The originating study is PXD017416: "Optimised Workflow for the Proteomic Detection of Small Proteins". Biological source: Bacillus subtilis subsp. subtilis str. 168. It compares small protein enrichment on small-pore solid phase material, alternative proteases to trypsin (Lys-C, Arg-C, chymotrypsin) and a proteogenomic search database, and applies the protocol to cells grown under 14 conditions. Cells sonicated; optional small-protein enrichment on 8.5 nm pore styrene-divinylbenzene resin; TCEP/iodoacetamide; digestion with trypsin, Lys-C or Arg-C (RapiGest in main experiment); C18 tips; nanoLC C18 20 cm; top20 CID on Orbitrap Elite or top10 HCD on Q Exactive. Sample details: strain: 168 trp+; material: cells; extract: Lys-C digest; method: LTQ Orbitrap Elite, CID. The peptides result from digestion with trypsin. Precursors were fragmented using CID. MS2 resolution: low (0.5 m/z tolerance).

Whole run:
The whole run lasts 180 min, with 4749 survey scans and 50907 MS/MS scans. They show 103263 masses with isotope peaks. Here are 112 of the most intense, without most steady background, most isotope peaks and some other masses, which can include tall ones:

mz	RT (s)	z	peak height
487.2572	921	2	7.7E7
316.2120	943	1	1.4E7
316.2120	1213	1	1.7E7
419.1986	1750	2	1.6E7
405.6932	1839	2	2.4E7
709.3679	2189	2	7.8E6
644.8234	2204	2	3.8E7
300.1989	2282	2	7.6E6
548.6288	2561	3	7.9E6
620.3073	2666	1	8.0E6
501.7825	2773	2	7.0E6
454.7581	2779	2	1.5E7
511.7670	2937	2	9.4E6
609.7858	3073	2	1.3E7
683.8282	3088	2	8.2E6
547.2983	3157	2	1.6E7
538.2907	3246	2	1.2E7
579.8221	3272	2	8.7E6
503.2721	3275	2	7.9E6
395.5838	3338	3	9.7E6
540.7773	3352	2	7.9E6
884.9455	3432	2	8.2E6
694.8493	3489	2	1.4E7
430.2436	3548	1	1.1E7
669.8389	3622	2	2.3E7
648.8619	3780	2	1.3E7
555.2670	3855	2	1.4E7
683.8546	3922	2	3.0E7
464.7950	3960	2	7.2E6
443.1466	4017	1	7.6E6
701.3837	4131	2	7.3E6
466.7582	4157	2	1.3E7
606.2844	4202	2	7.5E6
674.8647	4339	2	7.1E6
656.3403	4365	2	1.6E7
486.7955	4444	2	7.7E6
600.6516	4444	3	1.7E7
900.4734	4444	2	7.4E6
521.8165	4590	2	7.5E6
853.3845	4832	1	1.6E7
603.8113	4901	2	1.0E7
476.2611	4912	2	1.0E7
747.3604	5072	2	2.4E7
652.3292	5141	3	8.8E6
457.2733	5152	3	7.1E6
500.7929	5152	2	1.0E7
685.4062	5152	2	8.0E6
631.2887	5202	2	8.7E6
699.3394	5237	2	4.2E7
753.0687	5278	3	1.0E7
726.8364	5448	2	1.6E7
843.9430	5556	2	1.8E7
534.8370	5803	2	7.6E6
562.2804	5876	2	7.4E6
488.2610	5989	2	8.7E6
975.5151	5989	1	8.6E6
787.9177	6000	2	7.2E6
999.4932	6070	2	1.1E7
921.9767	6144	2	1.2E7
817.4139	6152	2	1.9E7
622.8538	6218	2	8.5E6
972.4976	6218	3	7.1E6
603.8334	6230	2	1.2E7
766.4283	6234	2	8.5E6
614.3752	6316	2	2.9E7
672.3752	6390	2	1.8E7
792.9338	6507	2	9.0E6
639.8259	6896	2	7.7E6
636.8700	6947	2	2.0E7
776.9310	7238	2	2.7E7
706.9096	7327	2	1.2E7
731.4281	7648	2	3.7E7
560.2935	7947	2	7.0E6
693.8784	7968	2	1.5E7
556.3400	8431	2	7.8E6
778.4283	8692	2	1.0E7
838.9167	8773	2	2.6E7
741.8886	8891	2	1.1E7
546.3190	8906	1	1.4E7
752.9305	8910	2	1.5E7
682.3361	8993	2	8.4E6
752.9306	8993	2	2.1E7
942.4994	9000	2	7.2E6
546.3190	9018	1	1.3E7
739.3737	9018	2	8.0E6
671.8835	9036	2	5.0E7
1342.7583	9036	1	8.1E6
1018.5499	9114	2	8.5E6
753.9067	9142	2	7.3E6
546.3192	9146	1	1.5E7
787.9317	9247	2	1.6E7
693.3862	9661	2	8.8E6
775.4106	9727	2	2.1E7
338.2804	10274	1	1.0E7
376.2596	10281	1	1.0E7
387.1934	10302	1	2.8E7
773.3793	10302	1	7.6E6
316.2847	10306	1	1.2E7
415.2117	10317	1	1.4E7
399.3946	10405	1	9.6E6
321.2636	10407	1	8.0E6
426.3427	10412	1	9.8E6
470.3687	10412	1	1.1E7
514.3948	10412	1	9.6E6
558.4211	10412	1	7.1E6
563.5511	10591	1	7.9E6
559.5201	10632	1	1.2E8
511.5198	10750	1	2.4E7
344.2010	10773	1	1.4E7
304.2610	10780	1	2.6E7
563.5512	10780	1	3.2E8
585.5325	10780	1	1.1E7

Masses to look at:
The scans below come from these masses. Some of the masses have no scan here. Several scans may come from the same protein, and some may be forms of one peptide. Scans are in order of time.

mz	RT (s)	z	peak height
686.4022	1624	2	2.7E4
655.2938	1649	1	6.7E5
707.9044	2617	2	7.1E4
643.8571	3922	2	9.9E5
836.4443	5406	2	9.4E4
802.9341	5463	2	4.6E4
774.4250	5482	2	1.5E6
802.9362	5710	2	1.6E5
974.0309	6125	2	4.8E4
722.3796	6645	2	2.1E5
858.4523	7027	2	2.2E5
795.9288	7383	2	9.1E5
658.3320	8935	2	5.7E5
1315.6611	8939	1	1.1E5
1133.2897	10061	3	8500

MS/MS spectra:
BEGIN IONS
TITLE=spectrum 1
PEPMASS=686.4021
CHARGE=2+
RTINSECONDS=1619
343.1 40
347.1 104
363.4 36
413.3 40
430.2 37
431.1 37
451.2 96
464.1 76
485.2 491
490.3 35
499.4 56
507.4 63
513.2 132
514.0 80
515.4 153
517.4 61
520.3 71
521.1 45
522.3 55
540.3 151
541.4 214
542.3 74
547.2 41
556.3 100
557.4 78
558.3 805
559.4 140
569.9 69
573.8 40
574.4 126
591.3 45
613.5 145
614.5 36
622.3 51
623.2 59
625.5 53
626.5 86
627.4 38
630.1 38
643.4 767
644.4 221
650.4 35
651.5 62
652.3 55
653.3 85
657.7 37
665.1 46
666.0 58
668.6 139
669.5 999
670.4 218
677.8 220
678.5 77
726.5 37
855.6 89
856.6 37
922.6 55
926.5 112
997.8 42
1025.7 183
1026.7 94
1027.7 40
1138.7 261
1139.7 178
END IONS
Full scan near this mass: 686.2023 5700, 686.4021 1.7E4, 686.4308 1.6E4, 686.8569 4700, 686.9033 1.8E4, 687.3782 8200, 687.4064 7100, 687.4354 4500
Leading candidate: KRQAELEAVISK, 99%
Peak annotations: {"413.3": "b3", "499.4": "y5-H2O", "517.4": "y5", "613.5": "b5", "614.5": "b5 13C", "677.8": "precursor-H2O^2+", "726.5": "b6", "855.6": "b7", "856.6": "b7 13C", "926.5": "b8", "1025.7": "b9", "1026.7": "b9 13C", "1138.7": "b10", "1139.7": "b10 13C"}

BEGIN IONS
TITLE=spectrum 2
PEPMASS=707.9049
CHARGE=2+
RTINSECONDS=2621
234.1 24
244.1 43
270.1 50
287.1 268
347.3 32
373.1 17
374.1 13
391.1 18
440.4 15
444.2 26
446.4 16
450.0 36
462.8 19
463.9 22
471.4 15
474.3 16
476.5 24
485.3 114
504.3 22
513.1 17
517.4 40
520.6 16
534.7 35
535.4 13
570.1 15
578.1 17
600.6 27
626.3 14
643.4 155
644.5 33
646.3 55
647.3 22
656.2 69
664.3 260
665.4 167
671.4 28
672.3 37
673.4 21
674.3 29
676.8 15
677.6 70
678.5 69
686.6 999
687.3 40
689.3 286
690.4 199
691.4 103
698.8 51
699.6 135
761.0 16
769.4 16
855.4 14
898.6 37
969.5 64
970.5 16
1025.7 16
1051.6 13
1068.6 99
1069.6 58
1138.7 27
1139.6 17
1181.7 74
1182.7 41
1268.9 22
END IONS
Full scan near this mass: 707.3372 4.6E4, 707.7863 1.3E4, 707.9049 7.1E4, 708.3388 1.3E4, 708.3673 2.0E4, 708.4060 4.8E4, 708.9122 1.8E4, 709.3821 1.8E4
Against scan 1, this peptide measures about 43.01 Da heavier. Recurring here: scan 1's y5. Moved by the same mass: that scan's b5 to 656.2, b6 to 769.4, b7 to 898.6, b8 to 969.5, b9 to 1068.6.
Leading candidate: K(+43.01)RQAELEAVISK, 70%; else (+43.01)-KRQAELEAVISK, 15%; else none of these, 15%
The peaks do not settle the modification site.
Peak annotations for the leading candidate: {"234.1": "y2", "347.3": "y3", "485.3": "b8^2+", "517.4": "y5", "646.3": "y6", "647.3": "y6 13C", "656.2": "b5", "769.4": "b6", "898.6": "b7", "969.5": "b8", "970.5": "b8 13C", "1068.6": "b9", "1181.7": "b10", "1182.7": "b10 13C"}

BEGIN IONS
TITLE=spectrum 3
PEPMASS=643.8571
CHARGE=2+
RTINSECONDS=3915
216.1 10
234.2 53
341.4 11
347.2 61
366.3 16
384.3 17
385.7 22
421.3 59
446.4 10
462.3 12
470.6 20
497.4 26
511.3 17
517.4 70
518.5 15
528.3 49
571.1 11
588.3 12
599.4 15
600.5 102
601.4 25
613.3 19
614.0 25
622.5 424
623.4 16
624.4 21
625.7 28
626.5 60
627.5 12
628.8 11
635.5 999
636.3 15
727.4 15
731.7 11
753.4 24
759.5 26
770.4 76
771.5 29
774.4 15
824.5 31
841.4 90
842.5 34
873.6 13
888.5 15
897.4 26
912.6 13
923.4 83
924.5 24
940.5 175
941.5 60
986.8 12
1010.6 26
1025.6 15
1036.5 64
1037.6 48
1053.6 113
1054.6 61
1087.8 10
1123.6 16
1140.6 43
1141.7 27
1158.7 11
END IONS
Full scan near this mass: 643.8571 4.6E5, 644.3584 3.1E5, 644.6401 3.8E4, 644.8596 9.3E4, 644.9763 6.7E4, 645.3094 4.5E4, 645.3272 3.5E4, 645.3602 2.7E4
Compared with scan 1, the neutral mass is about 85.09 Da lighter. Shared peaks include scan 1's y5. Shifted by that mass: scan 1's b5 to 528.3 (b4 here), b7 to 770.4 (b6 here), b8 to 841.4 (b7 here), b9 to 940.5 (b8 here), b10 to 1053.6 (b9 here).
Leading candidate: (+43.01)-RQAELEAVISK, 85%; else none of these, 15%
Peak annotations: {"234.2": "y2", "347.2": "y3", "385.7": "b6^2+", "421.3": "b7^2+", "517.4": "y5", "518.5": "y5 13C", "528.3": "b4", "624.4": "b5-NH3", "753.4": "b6-NH3", "759.5": "y7", "770.4": "b6", "771.5": "b6 13C", "824.5": "b7-NH3", "841.4": "b7", "842.5": "b7 13C", "923.4": "b8-NH3", "924.5": "b8-NH3 13C", "940.5": "b8", "1036.5": "b9-NH3", "1037.6": "b9-NH3 13C", "1053.6": "b9", "1054.6": "b9 13C", "1140.6": "b10", "1141.7": "b10 13C"}

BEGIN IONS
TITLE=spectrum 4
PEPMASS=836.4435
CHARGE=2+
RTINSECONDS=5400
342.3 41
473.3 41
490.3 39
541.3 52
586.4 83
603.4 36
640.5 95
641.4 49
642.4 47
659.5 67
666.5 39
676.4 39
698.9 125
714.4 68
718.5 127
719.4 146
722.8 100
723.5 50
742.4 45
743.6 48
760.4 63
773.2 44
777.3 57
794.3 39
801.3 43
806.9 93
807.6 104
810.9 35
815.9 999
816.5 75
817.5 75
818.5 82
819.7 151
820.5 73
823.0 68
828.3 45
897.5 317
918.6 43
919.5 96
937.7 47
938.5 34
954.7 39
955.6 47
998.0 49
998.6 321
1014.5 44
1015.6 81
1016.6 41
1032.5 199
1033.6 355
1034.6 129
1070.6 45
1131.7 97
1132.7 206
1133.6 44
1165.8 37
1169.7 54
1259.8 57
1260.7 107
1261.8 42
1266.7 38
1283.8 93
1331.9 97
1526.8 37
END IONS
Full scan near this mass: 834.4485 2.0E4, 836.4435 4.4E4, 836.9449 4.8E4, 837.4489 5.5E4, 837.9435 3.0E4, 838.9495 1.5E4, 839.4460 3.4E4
Leading candidate: VEIAQVNTVDIEDVK, 99%
Peak annotations: {"342.3": "b3", "473.3": "y4-NH3", "490.3": "y4", "541.3": "b5", "586.4": "y5-NH3", "603.4": "y5", "640.5": "b6", "641.4": "b6 13C", "718.5": "y6", "722.8": "y13^2+", "817.5": "y7", "918.6": "y8", "937.7": "b9-NH3", "938.5": "b9-NH3 13C", "954.7": "b9", "1014.5": "y9-H2O", "1015.6": "y9-NH3", "1016.6": "y9-NH3 13C", "1032.5": "y9", "1131.7": "y10", "1165.8": "b11-NH3", "1259.8": "y11", "1283.8": "a12"}

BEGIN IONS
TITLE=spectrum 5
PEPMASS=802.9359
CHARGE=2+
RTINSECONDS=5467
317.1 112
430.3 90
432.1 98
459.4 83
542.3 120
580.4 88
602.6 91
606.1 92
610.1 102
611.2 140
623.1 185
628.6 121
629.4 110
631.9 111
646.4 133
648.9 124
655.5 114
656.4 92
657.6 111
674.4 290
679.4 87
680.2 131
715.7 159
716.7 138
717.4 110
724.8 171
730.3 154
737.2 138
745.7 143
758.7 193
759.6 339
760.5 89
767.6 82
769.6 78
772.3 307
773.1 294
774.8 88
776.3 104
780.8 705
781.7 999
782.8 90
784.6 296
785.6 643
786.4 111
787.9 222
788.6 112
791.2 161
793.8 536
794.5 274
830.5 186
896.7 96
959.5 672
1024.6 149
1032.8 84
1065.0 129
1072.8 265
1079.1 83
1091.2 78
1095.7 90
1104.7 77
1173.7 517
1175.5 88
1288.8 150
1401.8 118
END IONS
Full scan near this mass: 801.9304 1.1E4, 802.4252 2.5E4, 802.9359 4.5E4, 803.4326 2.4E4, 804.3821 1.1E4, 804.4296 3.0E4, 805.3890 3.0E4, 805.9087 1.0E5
Leading candidate: none found

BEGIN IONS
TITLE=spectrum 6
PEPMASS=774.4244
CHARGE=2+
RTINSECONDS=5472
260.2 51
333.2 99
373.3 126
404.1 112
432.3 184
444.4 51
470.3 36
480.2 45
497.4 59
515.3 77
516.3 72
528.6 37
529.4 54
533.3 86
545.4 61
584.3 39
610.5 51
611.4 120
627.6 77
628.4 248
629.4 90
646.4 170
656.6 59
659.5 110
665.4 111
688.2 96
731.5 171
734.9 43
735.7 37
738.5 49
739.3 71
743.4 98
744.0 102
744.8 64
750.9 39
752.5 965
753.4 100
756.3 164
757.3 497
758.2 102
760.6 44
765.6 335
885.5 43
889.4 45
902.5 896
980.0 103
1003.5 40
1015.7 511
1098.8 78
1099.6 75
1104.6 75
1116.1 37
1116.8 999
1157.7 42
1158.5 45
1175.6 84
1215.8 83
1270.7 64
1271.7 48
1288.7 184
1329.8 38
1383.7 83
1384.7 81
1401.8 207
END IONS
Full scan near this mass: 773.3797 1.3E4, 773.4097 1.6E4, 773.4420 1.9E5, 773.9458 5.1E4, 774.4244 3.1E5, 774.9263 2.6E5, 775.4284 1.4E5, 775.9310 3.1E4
Leading candidate: AFNVTLENNTALLK, 99%
Peak annotations: {"260.2": "y2", "333.2": "b3", "373.3": "y3", "432.3": "b4", "444.4": "y4", "515.3": "b5-H2O", "533.3": "b5", "545.4": "y5", "628.4": "b6-H2O", "646.4": "b6", "659.5": "y6", "665.4": "y12^2+", "765.6": "precursor-H2O^2+", "885.5": "y8-NH3", "889.4": "b8", "902.5": "y8", "1003.5": "b9", "1015.7": "y9", "1098.8": "y10-H2O", "1104.6": "b10", "1116.8": "y10", "1157.7": "b11-H2O", "1158.5": "b11-NH3", "1175.6": "b11", "1215.8": "y11", "1270.7": "b12-H2O", "1288.7": "b12", "1329.8": "y12", "1383.7": "b13-H2O", "1401.8": "b13"}

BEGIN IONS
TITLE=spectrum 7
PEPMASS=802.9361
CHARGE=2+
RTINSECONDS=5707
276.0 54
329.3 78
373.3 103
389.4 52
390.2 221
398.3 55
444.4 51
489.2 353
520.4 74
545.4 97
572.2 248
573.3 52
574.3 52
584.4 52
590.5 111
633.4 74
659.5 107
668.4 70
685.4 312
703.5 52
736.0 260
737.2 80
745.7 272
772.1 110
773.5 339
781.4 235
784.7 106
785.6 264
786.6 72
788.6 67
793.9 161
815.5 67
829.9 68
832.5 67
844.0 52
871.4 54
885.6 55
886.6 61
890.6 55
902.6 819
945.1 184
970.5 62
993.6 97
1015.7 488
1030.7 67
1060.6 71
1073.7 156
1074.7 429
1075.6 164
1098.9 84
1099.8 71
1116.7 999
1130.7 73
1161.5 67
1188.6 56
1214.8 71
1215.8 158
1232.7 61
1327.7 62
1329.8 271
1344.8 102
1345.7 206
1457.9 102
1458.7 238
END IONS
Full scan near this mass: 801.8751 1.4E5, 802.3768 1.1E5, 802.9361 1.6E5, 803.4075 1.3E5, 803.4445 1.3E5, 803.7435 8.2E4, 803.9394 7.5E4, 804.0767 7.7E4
Relative to scan 6, this peptide measures about 57.02 Da heavier. Recurring here: that scan's y4, y5, y6, y8, y9, y10, y11 and y12. Moved by the same mass: that scan's b3 to 390.2, b4 to 489.2, b5 to 590.5, b6 to 703.5, b9 to 1060.6.
Leading candidate: (+57.02)-AFNVTLENNTALLK, 70%; else none of these, 30%
Peak annotations: {"373.3": "b3-NH3 or y3", "390.2": "b3", "444.4": "y4", "489.2": "b4", "545.4": "y5", "572.2": "b5-H2O", "590.5": "b5", "659.5": "y6", "685.4": "b6-H2O", "703.5": "b6", "773.5": "y7", "793.9": "precursor-H2O^2+", "815.5": "b7-NH3", "832.5": "b7", "885.6": "y8-NH3", "902.6": "y8", "1015.7": "y9", "1060.6": "b9", "1116.7": "y10", "1161.5": "b10", "1215.8": "y11", "1232.7": "b11", "1327.7": "b12-H2O", "1329.8": "y12", "1345.7": "b12", "1458.7": "b13"}

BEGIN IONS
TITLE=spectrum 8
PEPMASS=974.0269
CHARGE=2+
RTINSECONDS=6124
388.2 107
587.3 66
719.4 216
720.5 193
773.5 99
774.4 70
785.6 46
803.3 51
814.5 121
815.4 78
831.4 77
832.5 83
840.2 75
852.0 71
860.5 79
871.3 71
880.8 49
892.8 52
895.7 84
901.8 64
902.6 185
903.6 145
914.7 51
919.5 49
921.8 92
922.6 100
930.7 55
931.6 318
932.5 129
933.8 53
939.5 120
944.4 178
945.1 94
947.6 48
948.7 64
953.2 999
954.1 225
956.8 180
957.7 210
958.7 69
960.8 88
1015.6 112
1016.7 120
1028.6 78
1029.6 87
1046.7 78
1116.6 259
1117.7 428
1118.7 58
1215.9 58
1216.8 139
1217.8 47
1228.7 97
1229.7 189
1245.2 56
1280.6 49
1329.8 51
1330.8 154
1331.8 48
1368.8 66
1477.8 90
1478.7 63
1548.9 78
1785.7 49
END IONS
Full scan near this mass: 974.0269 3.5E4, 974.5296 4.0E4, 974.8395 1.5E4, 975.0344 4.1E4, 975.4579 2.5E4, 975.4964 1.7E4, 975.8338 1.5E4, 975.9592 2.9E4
Leading candidate: (+43.01)-VEKAFNVTLENNTALLK, 25%; else VEK(+43.01)AFNVTLENNTALLK, 10%; else none of these, 65%
The peaks do not settle the modification site.
Peak annotations for the leading candidate: {"773.5": "y7", "814.5": "b7-NH3", "815.4": "b7-NH3 13C", "831.4": "b7", "902.6": "y8", "914.7": "b8-H2O", "932.5": "b8", "1015.6": "y9", "1028.6": "b9-NH3", "1116.6": "y10", "1329.8": "y12"}

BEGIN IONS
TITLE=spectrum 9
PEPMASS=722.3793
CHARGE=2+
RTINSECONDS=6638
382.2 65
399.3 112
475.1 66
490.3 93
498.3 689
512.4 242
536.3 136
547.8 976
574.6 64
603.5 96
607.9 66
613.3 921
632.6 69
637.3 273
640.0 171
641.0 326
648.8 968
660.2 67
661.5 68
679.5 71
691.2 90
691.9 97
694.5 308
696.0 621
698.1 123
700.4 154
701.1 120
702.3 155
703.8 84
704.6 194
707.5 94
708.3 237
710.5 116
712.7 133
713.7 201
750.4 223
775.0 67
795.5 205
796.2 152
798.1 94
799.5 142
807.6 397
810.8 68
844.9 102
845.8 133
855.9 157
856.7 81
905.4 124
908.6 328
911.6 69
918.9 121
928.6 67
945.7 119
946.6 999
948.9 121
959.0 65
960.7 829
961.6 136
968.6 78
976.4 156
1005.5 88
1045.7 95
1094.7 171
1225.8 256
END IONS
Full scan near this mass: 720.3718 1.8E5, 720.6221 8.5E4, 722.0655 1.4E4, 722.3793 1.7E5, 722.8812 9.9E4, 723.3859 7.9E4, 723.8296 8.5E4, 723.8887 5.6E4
Leading candidate: (+43.01)-KQVVPVLTDAMAE, 70%; else K(+43.01)QVVPVLTDAMAE, 5%; else none of these, 25%
The peaks do not settle the modification site.
Peak annotations for the leading candidate: {"382.2": "b3-NH3", "399.3": "b3", "498.3": "b4", "536.3": "y5", "547.8": "b10^2+", "613.3": "b11^2+", "637.3": "y6", "694.5": "b6", "713.7": "precursor-H2O^2+", "750.4": "y7", "807.6": "b7", "908.6": "b8", "928.6": "y9-H2O", "946.6": "y9", "1005.5": "b9-H2O", "1045.7": "y10", "1094.7": "b10", "1225.8": "b11"}

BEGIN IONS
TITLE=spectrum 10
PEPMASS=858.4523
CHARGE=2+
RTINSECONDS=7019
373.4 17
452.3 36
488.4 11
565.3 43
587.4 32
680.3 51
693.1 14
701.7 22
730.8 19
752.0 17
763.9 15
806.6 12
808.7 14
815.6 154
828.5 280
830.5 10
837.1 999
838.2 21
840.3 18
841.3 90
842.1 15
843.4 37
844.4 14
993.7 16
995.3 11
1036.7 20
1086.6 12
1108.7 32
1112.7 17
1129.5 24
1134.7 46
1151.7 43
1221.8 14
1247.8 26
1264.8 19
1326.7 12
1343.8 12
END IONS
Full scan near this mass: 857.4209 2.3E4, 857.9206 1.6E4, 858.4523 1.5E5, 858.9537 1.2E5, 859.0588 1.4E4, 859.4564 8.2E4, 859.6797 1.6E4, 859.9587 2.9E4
Leading candidate: unidentified

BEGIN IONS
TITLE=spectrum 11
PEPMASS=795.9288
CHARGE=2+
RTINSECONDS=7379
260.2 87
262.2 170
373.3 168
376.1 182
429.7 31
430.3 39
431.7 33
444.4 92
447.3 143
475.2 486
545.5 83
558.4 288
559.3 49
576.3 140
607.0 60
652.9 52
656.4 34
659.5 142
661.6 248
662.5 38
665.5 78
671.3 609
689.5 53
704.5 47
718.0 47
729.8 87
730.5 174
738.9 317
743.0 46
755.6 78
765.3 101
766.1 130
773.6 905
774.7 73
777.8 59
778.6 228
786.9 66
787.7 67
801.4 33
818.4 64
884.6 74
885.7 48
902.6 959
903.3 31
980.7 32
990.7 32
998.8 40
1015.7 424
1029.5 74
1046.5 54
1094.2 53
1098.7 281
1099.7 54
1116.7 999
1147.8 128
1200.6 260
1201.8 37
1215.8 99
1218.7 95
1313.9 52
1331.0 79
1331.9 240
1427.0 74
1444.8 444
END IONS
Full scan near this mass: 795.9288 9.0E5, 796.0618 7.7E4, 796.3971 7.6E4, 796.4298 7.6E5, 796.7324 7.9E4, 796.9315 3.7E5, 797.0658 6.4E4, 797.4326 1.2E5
Compared with scan 6, the neutral mass is about 43.01 Da heavier. Shared peaks include scan 6's y4, y5, y6, y8, y9, y10, y11 and y12^2+. Moved by the same mass: scan 6's b3 to 376.1, b4 to 475.2, b5 to 576.3, b6 to 689.5, b9 to 1046.5.
Leading candidate: (+43.01)-AFNVTLENNTALLK, 90%
Peak annotations: {"260.2": "y2", "262.2": "b2", "373.3": "y3", "376.1": "b3", "444.4": "y4", "447.3": "a4", "475.2": "b4", "545.5": "y5", "558.4": "b5-H2O", "576.3": "b5", "656.4": "y12-H2O^2+", "659.5": "y6", "661.6": "a6", "665.5": "y12^2+", "671.3": "b6-H2O", "689.5": "b6", "738.9": "y13^2+", "755.6": "y7-H2O", "773.6": "y7", "774.7": "y7 13C", "801.4": "b7-NH3", "818.4": "b7", "884.6": "y8-H2O", "885.7": "y8-H2O 13C", "902.6": "y8", "1015.7": "y9", "1029.5": "b9-NH3", "1046.5": "b9", "1098.7": "y10-H2O", "1116.7": "y10", "1147.8": "b10", "1200.6": "b11-H2O", "1215.8": "y11", "1218.7": "b11", "1331.9": "b12", "1427.0": "b13-H2O", "1444.8": "b13"}

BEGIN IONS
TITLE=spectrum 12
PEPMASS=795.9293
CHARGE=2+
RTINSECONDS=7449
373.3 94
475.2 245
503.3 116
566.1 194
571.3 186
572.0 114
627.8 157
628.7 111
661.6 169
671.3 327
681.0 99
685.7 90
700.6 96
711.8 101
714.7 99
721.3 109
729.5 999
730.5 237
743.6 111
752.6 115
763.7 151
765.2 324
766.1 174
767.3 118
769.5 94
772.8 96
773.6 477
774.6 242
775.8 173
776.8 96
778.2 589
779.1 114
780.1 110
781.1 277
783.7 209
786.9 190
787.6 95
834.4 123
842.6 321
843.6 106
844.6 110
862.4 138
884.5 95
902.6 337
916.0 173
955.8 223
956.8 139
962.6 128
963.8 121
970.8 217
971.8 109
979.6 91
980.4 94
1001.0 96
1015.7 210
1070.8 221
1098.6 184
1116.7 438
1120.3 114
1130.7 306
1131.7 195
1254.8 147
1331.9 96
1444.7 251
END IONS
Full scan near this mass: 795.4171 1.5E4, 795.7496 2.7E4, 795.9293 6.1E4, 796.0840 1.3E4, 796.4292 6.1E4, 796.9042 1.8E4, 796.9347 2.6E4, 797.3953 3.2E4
The same precursor as scan 11. The peaks in common include scan 11's b4, b12, b13, y3, y7, y8, y9 and y10.
Leading candidate: (+43.01)-AFNVTLENNTALLK, 80%; else none of these, 20%
Peak annotations: {"373.3": "y3", "475.2": "b4", "671.3": "b6-H2O", "773.6": "y7", "774.6": "y7 13C", "786.9": "precursor-H2O^2+", "884.5": "y8-H2O", "902.6": "y8", "1015.7": "y9", "1116.7": "y10", "1331.9": "b12", "1444.7": "b13"}

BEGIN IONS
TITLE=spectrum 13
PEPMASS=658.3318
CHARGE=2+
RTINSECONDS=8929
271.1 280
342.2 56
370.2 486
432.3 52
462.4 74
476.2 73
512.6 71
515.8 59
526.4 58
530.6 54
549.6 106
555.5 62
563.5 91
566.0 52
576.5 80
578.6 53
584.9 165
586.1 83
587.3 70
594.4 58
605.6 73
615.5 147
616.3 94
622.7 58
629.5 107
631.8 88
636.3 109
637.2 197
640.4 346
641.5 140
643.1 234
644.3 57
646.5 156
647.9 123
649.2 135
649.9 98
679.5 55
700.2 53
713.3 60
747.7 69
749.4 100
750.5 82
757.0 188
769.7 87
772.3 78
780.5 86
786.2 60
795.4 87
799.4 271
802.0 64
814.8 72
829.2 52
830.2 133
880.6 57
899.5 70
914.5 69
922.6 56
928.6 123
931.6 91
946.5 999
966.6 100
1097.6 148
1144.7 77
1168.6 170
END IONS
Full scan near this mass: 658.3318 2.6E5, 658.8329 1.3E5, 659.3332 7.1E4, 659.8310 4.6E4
Leading candidate: (+43.01)-QVVPVLTDAMAE, 90%
Peak annotations: {"271.1": "b2", "342.2": "a3", "370.2": "b3", "637.2": "y6", "649.2": "precursor-H2O^2+", "679.5": "b6", "780.5": "b7", "946.5": "y9", "966.6": "b9", "1097.6": "b10", "1144.7": "y11", "1168.6": "b11"}

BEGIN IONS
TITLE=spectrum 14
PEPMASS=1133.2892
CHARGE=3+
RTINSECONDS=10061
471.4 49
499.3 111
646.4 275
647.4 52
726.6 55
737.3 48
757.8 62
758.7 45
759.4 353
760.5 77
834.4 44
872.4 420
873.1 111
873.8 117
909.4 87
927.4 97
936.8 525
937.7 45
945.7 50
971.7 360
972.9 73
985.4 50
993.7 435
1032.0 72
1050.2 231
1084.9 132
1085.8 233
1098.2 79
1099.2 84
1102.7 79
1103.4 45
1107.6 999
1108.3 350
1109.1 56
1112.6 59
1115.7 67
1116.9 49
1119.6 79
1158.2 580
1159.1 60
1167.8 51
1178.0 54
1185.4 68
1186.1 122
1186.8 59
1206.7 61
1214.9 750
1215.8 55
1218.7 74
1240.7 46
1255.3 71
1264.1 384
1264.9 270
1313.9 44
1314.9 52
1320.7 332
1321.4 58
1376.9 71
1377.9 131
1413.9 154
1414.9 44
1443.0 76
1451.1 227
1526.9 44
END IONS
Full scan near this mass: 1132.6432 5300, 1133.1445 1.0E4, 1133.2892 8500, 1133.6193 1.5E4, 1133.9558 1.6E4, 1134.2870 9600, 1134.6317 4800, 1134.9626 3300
Leading candidate: (+43.01)-NLDLFLLVITDILENDSLALAIGNEAAKVEK, 40%; else none of these, 60%
Peak annotations: {"471.4": "a4", "499.3": "b4", "646.4": "b5", "647.4": "b5 13C", "757.8": "y15^2+", "759.4": "b6", "760.5": "b6 13C", "872.4": "y17^2+ or b7", "936.8": "y18^2+", "945.7": "y9", "971.7": "b8", "972.9": "b8 13C", "1084.9": "b9", "1107.6": "y21^2+", "1167.8": "b10-H2O", "1264.1": "y24^2+", "1313.9": "y13", "1376.9": "y26^2+", "1413.9": "b12", "1414.9": "b12 13C", "1526.9": "b13"}

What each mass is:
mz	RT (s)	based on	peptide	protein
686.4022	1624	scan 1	KRQAELEAVISK	ppaC
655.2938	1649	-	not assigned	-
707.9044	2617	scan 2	K(+43.01)RQAELEAVISK (uncertain)	ppaC, if the peptide is right
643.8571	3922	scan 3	(+43.01)-RQAELEAVISK	ppaC
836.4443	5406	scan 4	VEIAQVNTVDIEDVK	ppaC
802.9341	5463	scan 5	not assigned	-
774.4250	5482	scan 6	AFNVTLENNTALLK	ppaC
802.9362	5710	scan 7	(+57.02)-AFNVTLENNTALLK (uncertain)	ppaC, if the peptide is right
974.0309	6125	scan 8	(+43.01)-VEKAFNVTLENNTALLK (only a guess)	ppaC, if the peptide is right
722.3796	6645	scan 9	(+43.01)-KQVVPVLTDAMAE (uncertain)	ppaC, if the peptide is right
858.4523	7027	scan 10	not assigned	-
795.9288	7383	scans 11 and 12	(+43.01)-AFNVTLENNTALLK	ppaC
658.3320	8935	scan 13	(+43.01)-QVVPVLTDAMAE	ppaC
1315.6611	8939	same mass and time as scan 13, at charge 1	(+43.01)-QVVPVLTDAMAE	ppaC
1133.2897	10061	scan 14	(+43.01)-NLDLFLLVITDILENDSLALAIGNEAAKVEK (only a guess)	ppaC, if the peptide is right

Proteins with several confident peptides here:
- Scans 1, 3, 4, 6, 11 and 13: 5 peptides of Manganese-dependent inorganic pyrophosphatase (ppaC, P37487). These scans cover residues 214-240, 277-290 and 298-309 of its 309 residues. Scans 2, 7, 8, 9, 12 and 14 may belong here too.